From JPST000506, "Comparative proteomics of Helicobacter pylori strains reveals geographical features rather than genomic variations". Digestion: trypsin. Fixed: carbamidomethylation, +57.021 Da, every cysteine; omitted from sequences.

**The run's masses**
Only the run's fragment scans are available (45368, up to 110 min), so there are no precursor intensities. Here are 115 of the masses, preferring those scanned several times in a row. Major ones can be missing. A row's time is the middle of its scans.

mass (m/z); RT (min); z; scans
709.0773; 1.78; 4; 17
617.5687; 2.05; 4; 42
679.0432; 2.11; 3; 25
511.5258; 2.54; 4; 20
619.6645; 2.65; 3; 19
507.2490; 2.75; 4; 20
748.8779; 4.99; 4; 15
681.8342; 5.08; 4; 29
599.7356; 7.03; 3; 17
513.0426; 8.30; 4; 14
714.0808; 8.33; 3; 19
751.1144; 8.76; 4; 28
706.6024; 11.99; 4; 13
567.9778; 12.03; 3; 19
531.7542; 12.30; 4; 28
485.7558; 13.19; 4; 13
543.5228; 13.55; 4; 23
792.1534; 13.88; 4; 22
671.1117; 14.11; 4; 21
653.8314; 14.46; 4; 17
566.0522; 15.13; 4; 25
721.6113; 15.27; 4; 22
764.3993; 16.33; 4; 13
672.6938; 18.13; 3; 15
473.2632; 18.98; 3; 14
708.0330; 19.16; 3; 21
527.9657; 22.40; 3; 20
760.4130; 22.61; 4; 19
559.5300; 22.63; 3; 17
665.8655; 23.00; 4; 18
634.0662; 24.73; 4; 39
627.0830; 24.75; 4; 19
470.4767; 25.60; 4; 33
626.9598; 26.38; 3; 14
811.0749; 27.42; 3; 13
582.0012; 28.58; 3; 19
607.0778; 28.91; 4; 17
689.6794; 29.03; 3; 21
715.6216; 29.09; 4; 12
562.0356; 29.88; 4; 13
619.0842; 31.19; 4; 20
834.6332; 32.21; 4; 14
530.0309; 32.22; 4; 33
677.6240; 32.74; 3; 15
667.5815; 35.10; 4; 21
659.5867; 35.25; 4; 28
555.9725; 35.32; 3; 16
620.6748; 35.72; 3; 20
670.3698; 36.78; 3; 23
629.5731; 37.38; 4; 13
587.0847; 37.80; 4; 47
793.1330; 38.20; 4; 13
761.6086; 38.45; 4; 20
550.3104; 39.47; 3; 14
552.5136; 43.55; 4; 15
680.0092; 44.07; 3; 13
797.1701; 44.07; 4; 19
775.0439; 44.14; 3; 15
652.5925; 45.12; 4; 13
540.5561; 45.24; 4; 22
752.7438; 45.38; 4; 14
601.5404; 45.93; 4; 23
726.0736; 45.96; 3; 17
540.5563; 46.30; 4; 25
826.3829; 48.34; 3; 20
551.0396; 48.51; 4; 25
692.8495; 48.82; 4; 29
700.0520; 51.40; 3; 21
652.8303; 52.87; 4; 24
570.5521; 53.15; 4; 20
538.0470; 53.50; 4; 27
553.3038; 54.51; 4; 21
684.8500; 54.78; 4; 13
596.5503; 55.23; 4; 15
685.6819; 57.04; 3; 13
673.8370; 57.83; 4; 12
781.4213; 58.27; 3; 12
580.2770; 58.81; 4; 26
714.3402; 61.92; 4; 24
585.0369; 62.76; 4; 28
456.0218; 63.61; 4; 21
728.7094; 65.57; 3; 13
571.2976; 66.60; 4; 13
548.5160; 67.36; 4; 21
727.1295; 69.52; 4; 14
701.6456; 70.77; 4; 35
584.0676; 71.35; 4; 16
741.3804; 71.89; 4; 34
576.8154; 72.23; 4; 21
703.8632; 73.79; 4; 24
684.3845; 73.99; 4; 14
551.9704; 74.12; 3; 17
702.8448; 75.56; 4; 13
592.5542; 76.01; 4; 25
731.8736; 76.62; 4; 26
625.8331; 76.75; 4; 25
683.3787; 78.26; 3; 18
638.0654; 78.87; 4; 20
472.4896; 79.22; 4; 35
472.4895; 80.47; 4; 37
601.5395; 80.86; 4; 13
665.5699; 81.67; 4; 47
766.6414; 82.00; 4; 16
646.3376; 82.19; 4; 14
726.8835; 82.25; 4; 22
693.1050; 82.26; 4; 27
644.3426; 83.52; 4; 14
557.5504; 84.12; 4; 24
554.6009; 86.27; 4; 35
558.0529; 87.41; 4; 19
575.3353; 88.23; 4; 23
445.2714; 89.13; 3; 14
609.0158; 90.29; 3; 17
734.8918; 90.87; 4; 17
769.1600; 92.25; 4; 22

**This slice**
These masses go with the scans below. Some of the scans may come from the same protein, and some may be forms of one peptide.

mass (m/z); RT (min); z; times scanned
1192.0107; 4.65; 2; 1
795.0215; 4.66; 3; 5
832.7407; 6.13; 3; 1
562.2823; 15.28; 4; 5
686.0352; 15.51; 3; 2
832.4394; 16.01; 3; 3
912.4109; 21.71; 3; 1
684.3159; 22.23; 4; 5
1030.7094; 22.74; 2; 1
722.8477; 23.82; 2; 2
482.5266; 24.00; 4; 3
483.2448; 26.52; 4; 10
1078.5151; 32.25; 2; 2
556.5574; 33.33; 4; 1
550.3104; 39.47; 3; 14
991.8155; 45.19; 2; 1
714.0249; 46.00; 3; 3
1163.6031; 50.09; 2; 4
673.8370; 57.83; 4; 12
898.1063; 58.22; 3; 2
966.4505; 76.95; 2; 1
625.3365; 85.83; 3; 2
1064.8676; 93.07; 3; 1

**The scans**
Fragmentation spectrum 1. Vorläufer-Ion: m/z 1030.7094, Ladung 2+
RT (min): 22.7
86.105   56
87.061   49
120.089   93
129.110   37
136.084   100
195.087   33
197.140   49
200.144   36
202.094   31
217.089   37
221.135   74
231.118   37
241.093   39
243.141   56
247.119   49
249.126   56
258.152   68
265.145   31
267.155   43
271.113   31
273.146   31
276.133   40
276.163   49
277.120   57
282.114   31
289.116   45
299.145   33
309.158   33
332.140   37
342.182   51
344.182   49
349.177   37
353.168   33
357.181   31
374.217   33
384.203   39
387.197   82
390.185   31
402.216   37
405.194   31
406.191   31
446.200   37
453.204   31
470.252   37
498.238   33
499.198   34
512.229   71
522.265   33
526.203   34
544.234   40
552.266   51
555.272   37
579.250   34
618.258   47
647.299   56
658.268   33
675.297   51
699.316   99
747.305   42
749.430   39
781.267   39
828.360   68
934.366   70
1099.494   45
Annotated peaks: no assignments
Possible identities: none found

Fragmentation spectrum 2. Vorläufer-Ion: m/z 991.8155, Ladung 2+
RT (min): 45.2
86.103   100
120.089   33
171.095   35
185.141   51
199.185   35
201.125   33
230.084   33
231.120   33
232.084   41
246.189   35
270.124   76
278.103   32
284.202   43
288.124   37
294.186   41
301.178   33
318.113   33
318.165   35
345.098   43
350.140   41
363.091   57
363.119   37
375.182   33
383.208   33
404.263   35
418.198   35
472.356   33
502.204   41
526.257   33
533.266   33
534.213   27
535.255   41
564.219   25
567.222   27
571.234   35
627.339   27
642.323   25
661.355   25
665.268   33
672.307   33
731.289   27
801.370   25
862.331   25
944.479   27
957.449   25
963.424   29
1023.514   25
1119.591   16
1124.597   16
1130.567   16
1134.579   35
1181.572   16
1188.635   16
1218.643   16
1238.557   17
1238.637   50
Annotated peaks: no assignments
Possible identities: unknown

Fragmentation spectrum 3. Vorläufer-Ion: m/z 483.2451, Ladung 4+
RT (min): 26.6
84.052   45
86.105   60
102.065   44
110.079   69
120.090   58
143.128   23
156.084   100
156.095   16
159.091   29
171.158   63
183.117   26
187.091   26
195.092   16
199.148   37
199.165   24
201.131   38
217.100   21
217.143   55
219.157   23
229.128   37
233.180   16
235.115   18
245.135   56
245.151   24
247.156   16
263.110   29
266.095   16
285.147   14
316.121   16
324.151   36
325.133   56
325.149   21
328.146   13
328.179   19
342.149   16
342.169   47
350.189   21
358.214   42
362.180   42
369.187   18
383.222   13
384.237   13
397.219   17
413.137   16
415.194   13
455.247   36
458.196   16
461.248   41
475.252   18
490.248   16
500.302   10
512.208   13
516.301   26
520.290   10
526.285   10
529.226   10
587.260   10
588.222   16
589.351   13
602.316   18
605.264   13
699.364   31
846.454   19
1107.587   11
Annotated peaks:
- 156.084: y1
- 342.169: y2
- 455.247: y3
- 602.316: y4
- 699.364: y5
- 350.189: y5^2
- 199.148: b2
- 461.248: b4
- 324.151: y2-18
- 159.091: W immonium
Possible identities:
- VVFDLNDAEVEPFLWH: 90%
Source protein: a variant or close relative of ABC transporter substrate-binding protein (HG562_07875, A0AAE7TS00)

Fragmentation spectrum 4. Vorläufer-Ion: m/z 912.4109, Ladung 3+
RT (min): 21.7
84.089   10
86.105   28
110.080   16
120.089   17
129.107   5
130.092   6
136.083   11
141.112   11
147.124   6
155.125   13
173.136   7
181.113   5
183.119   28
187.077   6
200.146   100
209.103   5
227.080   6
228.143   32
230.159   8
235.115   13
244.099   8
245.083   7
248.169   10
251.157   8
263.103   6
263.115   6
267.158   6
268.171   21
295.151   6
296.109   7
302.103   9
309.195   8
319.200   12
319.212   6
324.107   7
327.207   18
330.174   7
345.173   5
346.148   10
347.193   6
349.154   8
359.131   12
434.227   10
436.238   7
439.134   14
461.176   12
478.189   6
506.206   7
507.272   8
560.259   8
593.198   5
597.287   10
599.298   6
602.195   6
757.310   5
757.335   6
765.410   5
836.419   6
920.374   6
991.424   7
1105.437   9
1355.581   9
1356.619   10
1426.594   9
Annotated peaks:
- 248.169: y2
- 319.200: y3
- 434.227: y4
- 597.287: y5
- 757.310: y6
- 920.374: y7
- 991.424: y8
- 1105.437: y9
- 1355.581: y11
- 1426.594: y12
- 228.143: b2
- 327.207: b3
- 209.103: y4-17^2
- 309.195: b3-18
- 200.146: a2
- 302.103: GED internal
- 349.154: NAY internal
- 436.238: AHLN internal
- 439.134: CYD internal
- 602.195: YCYD internal
Possible identities:
- NLVGGEDFFTDLAHLNAYCYDATK as its M+1 isotope: 65%
- NLVGGEDFFTDLAHLN(deam)AYCYDATK: 10%
Source protein: Glycolate oxidase subunit (GlcD) (HP_0509, O25250), if the peptide is right

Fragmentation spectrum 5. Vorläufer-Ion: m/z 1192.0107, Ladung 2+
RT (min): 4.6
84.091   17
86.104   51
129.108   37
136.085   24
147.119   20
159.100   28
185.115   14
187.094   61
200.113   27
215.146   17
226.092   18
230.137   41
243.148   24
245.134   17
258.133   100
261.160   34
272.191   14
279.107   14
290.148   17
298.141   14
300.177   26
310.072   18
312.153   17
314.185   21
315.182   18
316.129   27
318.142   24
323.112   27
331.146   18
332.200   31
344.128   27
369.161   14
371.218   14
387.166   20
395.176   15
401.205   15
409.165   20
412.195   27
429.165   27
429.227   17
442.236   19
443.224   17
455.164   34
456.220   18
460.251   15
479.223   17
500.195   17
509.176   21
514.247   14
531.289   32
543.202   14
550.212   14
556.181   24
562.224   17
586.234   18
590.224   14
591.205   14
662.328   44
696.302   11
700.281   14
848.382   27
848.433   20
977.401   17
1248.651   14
Annotated peaks:
- 147.119: y1
- 261.160: y2
- 332.200: y3
- 460.251: y4
- 531.289: y5
- 662.328: y6
- 848.433: y7
- 1248.651: y11
- 258.133: b2
- 371.218: b3
- 129.108: y1-18
- 243.148: y2-18
- 314.185: y3-18
- 315.182: y3-17
- 443.224: y4-17
- 514.247: y5-17
- 230.137: a2
- 331.146: MAQ internal
- 344.128: NND internal
- 401.205: ESLA internal
- 429.227: WIE internal
Possible identities:
- AWIENNDYESLAEWMAQANK: 90%
Source protein: prephenate dehydrogenase (B0X41_07195, A0AB36KB77)

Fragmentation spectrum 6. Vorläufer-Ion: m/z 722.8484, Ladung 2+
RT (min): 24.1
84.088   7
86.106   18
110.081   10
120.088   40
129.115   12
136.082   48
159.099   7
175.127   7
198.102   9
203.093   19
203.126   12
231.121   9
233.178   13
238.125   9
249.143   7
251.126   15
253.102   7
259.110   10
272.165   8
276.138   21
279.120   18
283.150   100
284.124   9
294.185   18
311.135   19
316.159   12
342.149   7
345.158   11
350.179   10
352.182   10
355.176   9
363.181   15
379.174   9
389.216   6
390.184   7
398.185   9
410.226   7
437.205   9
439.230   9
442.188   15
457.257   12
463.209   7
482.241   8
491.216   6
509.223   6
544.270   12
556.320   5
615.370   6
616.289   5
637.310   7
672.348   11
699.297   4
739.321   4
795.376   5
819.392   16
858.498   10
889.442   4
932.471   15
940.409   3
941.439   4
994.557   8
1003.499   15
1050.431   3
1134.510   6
Annotated peaks:
- 294.185: y2
- 457.257: y3
- 544.270: y4
- 672.348: y5
- 819.392: y6
- 932.471: y7
- 1003.499: y8
- 311.135: b2
- 442.188: b3
- 439.230: y3-18
- 1134.510: b9-17
- 283.150: a2
- 389.216: LFQ internal
Possible identities:
- YFMALFQSYFK: 99%
Source protein: Uncharacterized protein (F7218_07385, A0A7K1P208)

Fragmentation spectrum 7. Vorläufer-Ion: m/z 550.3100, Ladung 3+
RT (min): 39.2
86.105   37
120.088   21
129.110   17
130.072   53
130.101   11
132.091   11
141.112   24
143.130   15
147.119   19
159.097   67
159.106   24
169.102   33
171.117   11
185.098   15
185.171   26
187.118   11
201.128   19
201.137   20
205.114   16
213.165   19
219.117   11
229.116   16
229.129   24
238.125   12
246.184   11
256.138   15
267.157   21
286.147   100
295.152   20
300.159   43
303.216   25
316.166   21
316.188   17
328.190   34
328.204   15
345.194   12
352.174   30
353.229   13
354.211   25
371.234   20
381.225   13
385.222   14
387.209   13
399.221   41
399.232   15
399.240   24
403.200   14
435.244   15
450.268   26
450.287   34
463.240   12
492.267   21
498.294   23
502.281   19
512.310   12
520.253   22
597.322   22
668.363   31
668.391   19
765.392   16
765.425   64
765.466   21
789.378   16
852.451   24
Annotated peaks: no assignments
Possible identities: none found

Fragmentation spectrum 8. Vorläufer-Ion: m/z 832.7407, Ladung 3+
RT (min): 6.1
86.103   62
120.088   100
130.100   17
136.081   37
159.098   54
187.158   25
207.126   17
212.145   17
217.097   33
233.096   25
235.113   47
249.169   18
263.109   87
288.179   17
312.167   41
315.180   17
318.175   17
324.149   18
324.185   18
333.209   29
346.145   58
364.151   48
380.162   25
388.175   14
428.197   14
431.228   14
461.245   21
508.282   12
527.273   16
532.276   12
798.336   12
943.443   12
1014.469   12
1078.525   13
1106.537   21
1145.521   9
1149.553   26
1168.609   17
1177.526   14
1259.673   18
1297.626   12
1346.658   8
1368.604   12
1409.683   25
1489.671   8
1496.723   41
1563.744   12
Annotated peaks:
- 461.245: y4
- 532.276: y5
- 1259.673: y11
- 1346.658: y12
- 263.109: b2
- 364.151: b3
- 315.180: y2-18
- 346.145: b3-18
- 235.113: a2
Possible identities:
- FDTLYSFIYSPRPFTEAGAWK: 90%
Source protein: tRNA-2-methylthio-N(6)-dimethylallyladenosine synthase (miaB, P56131)

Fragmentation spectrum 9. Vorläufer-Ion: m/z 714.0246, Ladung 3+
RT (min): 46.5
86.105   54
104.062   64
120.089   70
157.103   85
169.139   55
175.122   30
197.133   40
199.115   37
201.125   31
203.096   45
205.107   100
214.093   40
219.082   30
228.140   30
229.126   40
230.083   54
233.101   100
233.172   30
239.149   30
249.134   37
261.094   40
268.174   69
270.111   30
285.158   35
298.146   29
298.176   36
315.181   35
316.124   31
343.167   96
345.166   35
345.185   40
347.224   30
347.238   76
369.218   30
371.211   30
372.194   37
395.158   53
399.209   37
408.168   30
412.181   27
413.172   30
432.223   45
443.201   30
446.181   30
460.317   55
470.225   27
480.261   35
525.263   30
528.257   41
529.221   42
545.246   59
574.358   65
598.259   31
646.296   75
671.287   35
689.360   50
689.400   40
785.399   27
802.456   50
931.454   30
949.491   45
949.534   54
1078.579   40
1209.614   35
Annotated peaks:
- 347.224: y3
- 460.317: y4
- 574.358: y5
- 689.400: y6
- 345.185: y6^2
- 802.456: y7
- 949.534: y8
- 1078.579: y9
- 1209.614: y10
- 233.101: b2
- 931.454: b10
- 446.181: b5-18
- 545.246: b6-18
- 646.296: b7-18
- 205.107: a2
- 298.176: VTP internal
- 343.167: LDN internal
- 369.218: TPVA internal
- 399.209: PVAM internal
Possible identities:
- TMSSGVTPVAMEFLDNLSIK: 90%
Source protein: Glycolate oxidase subunit (GlcD) (HP_0509, O25250)

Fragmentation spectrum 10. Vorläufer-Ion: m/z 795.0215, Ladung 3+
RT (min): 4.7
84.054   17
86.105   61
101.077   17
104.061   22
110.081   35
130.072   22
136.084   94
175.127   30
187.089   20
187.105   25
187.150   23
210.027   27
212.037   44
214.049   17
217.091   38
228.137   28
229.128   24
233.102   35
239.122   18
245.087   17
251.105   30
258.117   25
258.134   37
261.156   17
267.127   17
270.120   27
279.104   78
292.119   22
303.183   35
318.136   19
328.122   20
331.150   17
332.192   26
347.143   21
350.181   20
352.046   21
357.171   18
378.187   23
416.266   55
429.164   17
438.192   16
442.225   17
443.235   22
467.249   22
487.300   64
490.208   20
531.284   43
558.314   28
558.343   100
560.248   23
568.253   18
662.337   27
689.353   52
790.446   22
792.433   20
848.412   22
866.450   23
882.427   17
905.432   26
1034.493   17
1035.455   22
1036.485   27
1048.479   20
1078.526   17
The same neutral mass as scan 5, at another charge and at about the same time. The peaks in common include scan 5's y2, y3, y5 and y6.
Annotated peaks:
- 261.156: y2
- 332.192: y3
- 531.284: y5
- 662.337: y6
- 848.412: y7
- 1048.479: y9
- 689.353: y12^2
- 258.117: b2
- 443.235: y4-17
Possible identities:
- AWIENNDYESLAEWMAQANK: 90%
Source protein: prephenate dehydrogenase (B0X41_07195, A0AB36KB77)

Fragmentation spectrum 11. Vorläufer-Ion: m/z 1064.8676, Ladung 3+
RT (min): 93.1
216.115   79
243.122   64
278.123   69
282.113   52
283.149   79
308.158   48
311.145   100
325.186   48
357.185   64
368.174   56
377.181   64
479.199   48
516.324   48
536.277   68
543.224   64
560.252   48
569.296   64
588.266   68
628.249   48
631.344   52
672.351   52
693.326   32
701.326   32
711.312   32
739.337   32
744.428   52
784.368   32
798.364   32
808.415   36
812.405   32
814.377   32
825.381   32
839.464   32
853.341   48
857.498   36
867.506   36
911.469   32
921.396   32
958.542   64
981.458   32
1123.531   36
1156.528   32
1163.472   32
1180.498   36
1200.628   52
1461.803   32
Annotated peaks:
- 516.324: y4
- 631.344: y5
- 744.428: y6
- 857.498: y7
- 958.542: y8
- 1200.628: y10
- 1461.803: y12
- 1180.498: b9
- 853.341: b7-17
- 1163.472: b9-17
- 325.186: PLN internal
Possible identities:
- LNTTYNYFYLDLPLNFNQTLLDQIQK: 90%
Source protein: Insulinase family protein (HG562_03620, A0AAE7TSN3)

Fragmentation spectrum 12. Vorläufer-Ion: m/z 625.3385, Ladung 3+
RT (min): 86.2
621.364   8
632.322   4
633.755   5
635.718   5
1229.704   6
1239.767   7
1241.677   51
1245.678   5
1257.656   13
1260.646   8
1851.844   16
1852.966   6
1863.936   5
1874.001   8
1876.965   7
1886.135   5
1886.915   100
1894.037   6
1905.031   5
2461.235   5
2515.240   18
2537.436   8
Annotated peaks: no assignments
Possible identities: unassigned

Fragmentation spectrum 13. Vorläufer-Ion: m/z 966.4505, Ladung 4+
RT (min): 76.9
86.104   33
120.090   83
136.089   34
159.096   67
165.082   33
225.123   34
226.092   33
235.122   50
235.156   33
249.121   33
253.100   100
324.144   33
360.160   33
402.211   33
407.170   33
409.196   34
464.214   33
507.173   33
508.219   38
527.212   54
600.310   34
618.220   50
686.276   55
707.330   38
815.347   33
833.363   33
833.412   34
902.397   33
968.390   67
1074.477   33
Annotated peaks: no assignments
Possible identities: no reliable match

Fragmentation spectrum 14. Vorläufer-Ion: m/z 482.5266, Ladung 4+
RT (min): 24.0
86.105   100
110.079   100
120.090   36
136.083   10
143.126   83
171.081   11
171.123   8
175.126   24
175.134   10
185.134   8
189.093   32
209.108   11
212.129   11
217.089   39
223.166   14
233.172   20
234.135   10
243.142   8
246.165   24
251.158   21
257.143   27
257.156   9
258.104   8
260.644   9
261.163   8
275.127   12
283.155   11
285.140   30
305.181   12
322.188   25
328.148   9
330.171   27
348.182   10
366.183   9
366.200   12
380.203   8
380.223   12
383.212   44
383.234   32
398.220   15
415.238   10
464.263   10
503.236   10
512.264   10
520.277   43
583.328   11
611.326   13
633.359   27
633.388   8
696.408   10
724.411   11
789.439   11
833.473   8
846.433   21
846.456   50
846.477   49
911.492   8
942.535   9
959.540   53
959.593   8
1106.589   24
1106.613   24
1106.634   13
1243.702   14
Annotated peaks:
- 175.126: y1
- 246.165: y2
- 383.212: y3
- 520.277: y4
- 260.644: y4^2
- 633.359: y5
- 789.439: y7
- 846.477: y8
- 959.540: y9
- 1106.613: y10
- 1243.702: y11
- 415.238: y11^3
- 366.183: y3-17
- 503.236: y4-17
- 942.535: y9-17
- 322.188: ALH internal
- 330.171: LSE internal
- 398.220: LHF internal
Possible identities:
- GLSELALHFLGGVLHHAR: 99%
Source protein: a variant or close relative of Glutamine synthetase (glnA, P94845)

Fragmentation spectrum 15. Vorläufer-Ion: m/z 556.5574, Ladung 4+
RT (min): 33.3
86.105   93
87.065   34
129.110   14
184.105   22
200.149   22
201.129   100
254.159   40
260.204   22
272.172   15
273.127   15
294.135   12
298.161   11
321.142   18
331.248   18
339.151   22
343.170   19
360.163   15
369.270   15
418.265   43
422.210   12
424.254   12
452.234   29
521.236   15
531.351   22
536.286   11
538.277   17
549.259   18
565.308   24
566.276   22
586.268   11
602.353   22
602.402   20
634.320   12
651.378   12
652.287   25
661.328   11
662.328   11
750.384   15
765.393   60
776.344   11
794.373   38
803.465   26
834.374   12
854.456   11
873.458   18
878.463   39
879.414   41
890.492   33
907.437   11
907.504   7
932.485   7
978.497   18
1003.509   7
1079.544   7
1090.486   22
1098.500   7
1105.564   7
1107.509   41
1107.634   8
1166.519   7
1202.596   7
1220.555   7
Annotated peaks:
- 260.204: y2
- 418.265: y4
- 531.351: y5
- 602.402: y6
- 803.465: y8
- 890.492: y9
- 343.170: b3
- 794.373: b7
- 907.437: b8
- 978.497: b9
- 1107.509: b10
- 873.458: y9-17
- 932.485: y18-17^2
- 776.344: b7-18
- 1090.486: b10-17
- 1202.596: b11-18
- 201.129: a2
- 1079.544: a10
Possible identities:
- DLNLSNHIAEILSSNAISALK: 99%
Source protein: a variant or close relative of tRNA hydroxylation protein P (trhP, P56113)

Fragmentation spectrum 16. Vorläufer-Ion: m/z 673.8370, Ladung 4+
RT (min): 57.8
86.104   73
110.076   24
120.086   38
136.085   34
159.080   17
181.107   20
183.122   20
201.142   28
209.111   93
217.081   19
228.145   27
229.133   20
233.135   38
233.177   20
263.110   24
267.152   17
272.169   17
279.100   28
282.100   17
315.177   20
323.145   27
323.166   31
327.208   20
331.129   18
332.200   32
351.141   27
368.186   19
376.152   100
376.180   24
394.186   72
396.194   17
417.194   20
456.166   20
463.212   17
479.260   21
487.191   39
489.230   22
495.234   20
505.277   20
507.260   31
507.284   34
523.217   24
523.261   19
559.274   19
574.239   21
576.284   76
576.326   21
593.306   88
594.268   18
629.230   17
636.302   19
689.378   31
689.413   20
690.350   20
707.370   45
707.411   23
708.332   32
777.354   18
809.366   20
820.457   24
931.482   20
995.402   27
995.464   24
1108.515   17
Annotated peaks:
- 332.200: y3
- 479.260: y4
- 593.306: y5
- 708.332: y6
- 809.366: y7
- 995.464: y9
- 1108.515: y10
- 209.111: b2
- 323.145: b3
- 394.186: b4
- 507.260: b5
- 707.370: b7
- 820.457: b8
- 315.177: y3-17
- 396.194: y7-18^2
- 489.230: y9-18^2
- 376.180: b4-18
- 576.284: b6-18
- 689.378: b7-18
- 690.350: b7-17
- 931.482: b9-18
- 181.107: a2
- 217.081: TD internal
- 279.100: YD internal
- 331.129: TDN internal
- 376.152: PYD internal
- 523.217: PYDF internal
- 636.302: PYDFI internal
Possible identities:
- AHNALSLIEPYDFIIDATDNFNAK: 99%
Source protein: HesA/MoeB/ThiF family protein (F7218_04665, A0A7K1P0N7)

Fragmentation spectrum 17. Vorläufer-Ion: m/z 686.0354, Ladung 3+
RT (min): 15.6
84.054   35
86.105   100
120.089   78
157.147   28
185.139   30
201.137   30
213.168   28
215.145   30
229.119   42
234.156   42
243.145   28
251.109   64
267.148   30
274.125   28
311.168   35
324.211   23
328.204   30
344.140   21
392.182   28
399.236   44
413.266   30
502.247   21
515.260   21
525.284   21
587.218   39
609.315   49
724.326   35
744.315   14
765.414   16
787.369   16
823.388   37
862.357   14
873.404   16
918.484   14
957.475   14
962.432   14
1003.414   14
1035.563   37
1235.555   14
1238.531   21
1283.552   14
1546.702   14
Annotated peaks: no assignments
Possible identities: not identified

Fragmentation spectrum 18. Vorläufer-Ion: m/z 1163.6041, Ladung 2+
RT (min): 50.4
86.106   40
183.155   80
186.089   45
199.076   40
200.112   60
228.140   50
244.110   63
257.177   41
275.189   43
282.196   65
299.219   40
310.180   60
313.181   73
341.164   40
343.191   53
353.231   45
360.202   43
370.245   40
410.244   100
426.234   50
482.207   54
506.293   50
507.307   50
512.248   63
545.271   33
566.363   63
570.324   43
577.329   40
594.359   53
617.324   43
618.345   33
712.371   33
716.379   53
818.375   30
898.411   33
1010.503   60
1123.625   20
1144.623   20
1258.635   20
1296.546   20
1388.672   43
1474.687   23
Annotated peaks: no assignments
Possible identities: unassigned

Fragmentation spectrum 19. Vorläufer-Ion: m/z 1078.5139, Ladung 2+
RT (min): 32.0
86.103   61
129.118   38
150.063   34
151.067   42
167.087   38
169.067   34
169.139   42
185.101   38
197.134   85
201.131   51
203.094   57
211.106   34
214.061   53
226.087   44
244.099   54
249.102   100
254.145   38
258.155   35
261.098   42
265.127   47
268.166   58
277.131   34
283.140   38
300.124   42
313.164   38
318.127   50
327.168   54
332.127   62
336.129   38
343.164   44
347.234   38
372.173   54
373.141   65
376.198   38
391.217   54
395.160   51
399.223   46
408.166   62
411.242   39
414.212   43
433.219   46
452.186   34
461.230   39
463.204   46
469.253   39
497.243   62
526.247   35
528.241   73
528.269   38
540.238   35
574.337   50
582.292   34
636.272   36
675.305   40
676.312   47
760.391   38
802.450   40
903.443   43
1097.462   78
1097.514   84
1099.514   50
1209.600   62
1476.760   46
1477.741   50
Annotated peaks:
- 347.234: y3
- 574.337: y5
- 802.450: y7
- 1209.600: y10
- 1476.760: y13
- 336.129: b3
- 1477.741: y13 iso1
Possible identities:
- TM(ox)SSGVTPVAMEFLDNLSIK: 90%
Source protein: Glycolate oxidase subunit (GlcD) (HP_0509, O25250)

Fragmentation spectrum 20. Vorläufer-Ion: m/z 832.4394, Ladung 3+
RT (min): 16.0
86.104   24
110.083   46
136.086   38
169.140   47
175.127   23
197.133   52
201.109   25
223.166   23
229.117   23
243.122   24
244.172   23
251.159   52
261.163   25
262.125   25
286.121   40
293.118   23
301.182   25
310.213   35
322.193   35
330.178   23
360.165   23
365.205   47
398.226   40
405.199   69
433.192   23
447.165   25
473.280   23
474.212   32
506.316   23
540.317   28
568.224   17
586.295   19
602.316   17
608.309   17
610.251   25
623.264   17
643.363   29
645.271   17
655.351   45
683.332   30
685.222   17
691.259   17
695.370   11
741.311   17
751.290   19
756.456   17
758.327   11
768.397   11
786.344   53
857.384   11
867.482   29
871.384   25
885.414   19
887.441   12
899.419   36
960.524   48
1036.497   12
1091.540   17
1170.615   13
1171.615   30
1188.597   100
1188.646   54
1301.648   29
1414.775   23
Annotated peaks:
- 322.193: y2
- 506.316: y4
- 643.363: y5
- 756.456: y6
- 960.524: y8
- 1091.540: y9
- 1188.646: y10
- 1414.775: y12
- 197.133: b2
- 768.397: b13^2
- 1171.615: y10-17
- 586.295: y10-17^2
- 169.140: a2
- 286.121: PMG internal
- 310.213: PVI internal
- 398.226: FIH internal
- 433.192: PMGF internal
- 473.280: PVIY internal
- 602.316: PVIYE internal
- 683.332: PMGFIH internal
Possible identities:
- VPVIYEENHLLPMGFIHLAFR: 90%
Source protein: Insulinase family protein (HG562_03620, A0AAE7TSN3)

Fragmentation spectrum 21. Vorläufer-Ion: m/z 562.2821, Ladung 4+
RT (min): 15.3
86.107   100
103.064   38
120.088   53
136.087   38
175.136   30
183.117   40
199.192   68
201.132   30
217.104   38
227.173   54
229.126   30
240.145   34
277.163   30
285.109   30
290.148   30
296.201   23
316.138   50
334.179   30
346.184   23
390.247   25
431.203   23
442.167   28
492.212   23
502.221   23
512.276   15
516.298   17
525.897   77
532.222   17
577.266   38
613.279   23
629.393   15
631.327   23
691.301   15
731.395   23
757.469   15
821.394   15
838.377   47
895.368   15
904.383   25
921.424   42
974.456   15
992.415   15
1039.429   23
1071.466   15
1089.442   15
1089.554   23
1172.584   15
Annotated peaks:
- 290.148: y2
- 577.266: y4
- 691.301: y5
- 838.377: y6
- 227.173: b2
- 390.247: b3
- 921.424: y7-64
- 1039.429: y8-17
- 1172.584: b11-18
Possible identities:
- IIYLGSFAEVPAM(ox)FNTWDR: 90%
Source protein: ABC transporter substrate-binding protein (HG562_07875, A0AAE7TS00)

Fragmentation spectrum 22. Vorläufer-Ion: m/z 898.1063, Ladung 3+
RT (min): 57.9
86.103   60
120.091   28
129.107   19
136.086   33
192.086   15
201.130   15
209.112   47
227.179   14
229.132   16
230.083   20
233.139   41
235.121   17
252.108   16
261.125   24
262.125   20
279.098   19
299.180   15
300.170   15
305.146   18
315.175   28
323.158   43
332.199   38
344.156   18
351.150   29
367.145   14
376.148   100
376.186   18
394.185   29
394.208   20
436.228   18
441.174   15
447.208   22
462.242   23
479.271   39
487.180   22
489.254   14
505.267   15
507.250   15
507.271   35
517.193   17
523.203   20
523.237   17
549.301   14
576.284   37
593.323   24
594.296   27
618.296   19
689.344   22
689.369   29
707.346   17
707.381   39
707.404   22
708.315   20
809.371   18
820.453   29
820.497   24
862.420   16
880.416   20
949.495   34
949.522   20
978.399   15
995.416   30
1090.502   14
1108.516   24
Same neutral mass as scan 16, at another charge and at about the same time. Shared peaks include that scan's b5, b7, b8, y3, y4, y6, y7 and y10.
Annotated peaks:
- 332.199: y3
- 479.271: y4
- 593.323: y5
- 708.315: y6
- 809.371: y7
- 880.416: y8
- 995.416: y9
- 1108.516: y10
- 323.158: b3
- 394.185: b4
- 507.271: b5
- 594.296: b6
- 707.381: b7
- 820.453: b8
- 949.522: b9
- 201.130: y2-17
- 315.175: y3-17
- 462.242: y4-17
- 862.420: y8-18
- 978.399: y9-17
- 1090.502: y10-18
- 305.146: b3-18
- 376.186: b4-18
- 489.254: b5-18
- 576.284: b6-18
- 689.369: b7-18
- 227.179: LI internal
- 252.108: HN internal
- 261.125: PY internal
- 279.098: YD internal
- 376.148: PYD internal
- 436.228: HNAL internal
Possible identities:
- AHNALSLIEPYDFIIDATDNFNAK: 99%
Source protein: HesA/MoeB/ThiF family protein (F7218_04665, A0A7K1P0N7)

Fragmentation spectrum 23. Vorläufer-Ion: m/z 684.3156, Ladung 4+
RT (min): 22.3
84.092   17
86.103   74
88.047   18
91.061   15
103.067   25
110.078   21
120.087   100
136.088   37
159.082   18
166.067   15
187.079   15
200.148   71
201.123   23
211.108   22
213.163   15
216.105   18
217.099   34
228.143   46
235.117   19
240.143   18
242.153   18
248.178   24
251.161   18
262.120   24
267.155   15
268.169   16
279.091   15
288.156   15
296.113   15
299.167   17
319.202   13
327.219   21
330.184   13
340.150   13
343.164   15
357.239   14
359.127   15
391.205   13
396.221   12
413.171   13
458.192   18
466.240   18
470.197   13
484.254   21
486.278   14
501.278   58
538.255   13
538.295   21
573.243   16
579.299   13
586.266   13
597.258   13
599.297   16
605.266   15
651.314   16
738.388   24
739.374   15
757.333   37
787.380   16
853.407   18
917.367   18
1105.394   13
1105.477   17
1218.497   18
Annotated peaks:
- 319.202: y3
- 757.333: y6
- 1105.477: y9
- 228.143: b2
- 579.299: y5-18
- 211.108: b2-17
Possible identities:
- NLVGGEDFFTDLAHLNAYCYDATK: 60%
Source protein: Glycolate oxidase subunit (GlcD) (HP_0509, O25250), if the peptide is right

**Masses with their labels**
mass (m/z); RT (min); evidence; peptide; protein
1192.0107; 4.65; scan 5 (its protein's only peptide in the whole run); AWIENNDYESLAEWMAQANK; prephenate dehydrogenase (A0AB36KB77) (rests on one peptide)
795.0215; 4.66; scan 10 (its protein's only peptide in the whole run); AWIENNDYESLAEWMAQANK; prephenate dehydrogenase (A0AB36KB77) (rests on one peptide)
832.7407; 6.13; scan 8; FDTLYSFIYSPRPFTEAGAWK; miaB
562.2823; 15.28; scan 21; IIYLGSFAEVPAM(ox)FNTWDR; ABC transporter substrate-binding protein (A0AAE7TS00)
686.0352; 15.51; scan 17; unknown; -
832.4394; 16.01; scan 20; VPVIYEENHLLPMGFIHLAFR; Insulinase family protein (A0AAE7TSN3)
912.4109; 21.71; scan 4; NLVGGEDFFTDLAHLNAYCYDATK as its M+1 isotope (uncertain); Glycolate oxidase subunit (GlcD) (O25250), if the peptide is right
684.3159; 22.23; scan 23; NLVGGEDFFTDLAHLNAYCYDATK (uncertain); Glycolate oxidase subunit (GlcD) (O25250), if the peptide is right
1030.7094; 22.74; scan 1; unknown; -
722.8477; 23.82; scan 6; YFMALFQSYFK; Uncharacterized protein (A0A7K1P208)
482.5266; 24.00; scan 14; GLSELALHFLGGVLHHAR; a variant or close relative of glnA
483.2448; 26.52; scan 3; VVFDLNDAEVEPFLWH; a variant or close relative of ABC transporter substrate-binding protein (A0AAE7TS00)
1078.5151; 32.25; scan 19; TM(ox)SSGVTPVAMEFLDNLSIK; Glycolate oxidase subunit (GlcD) (O25250)
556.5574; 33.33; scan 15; DLNLSNHIAEILSSNAISALK; a variant or close relative of trhP
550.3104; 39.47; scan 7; unknown; -
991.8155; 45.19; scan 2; unknown; -
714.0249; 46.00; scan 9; TMSSGVTPVAMEFLDNLSIK; Glycolate oxidase subunit (GlcD) (O25250)
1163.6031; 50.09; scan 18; unknown; -
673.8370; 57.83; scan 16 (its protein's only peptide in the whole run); AHNALSLIEPYDFIIDATDNFNAK; HesA/MoeB/ThiF family protein (A0A7K1P0N7) (rests on one peptide)
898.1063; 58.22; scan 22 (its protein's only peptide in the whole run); AHNALSLIEPYDFIIDATDNFNAK; HesA/MoeB/ThiF family protein (A0A7K1P0N7) (rests on one peptide)
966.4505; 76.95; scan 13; unknown; -
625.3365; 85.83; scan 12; unknown; -
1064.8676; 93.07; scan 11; LNTTYNYFYLDLPLNFNQTLLDQIQK; Insulinase family protein (A0AAE7TSN3)

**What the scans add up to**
- Scans 3 and 21: 2 peptides of ABC transporter substrate-binding protein (HG562_07875, A0AAE7TS00) or of its close relatives.
- Scans 11 and 20: 2 peptides of Insulinase family protein (HG562_03620, A0AAE7TSN3). These scans cover residues 31-51 and 376-401 of its 432 residues.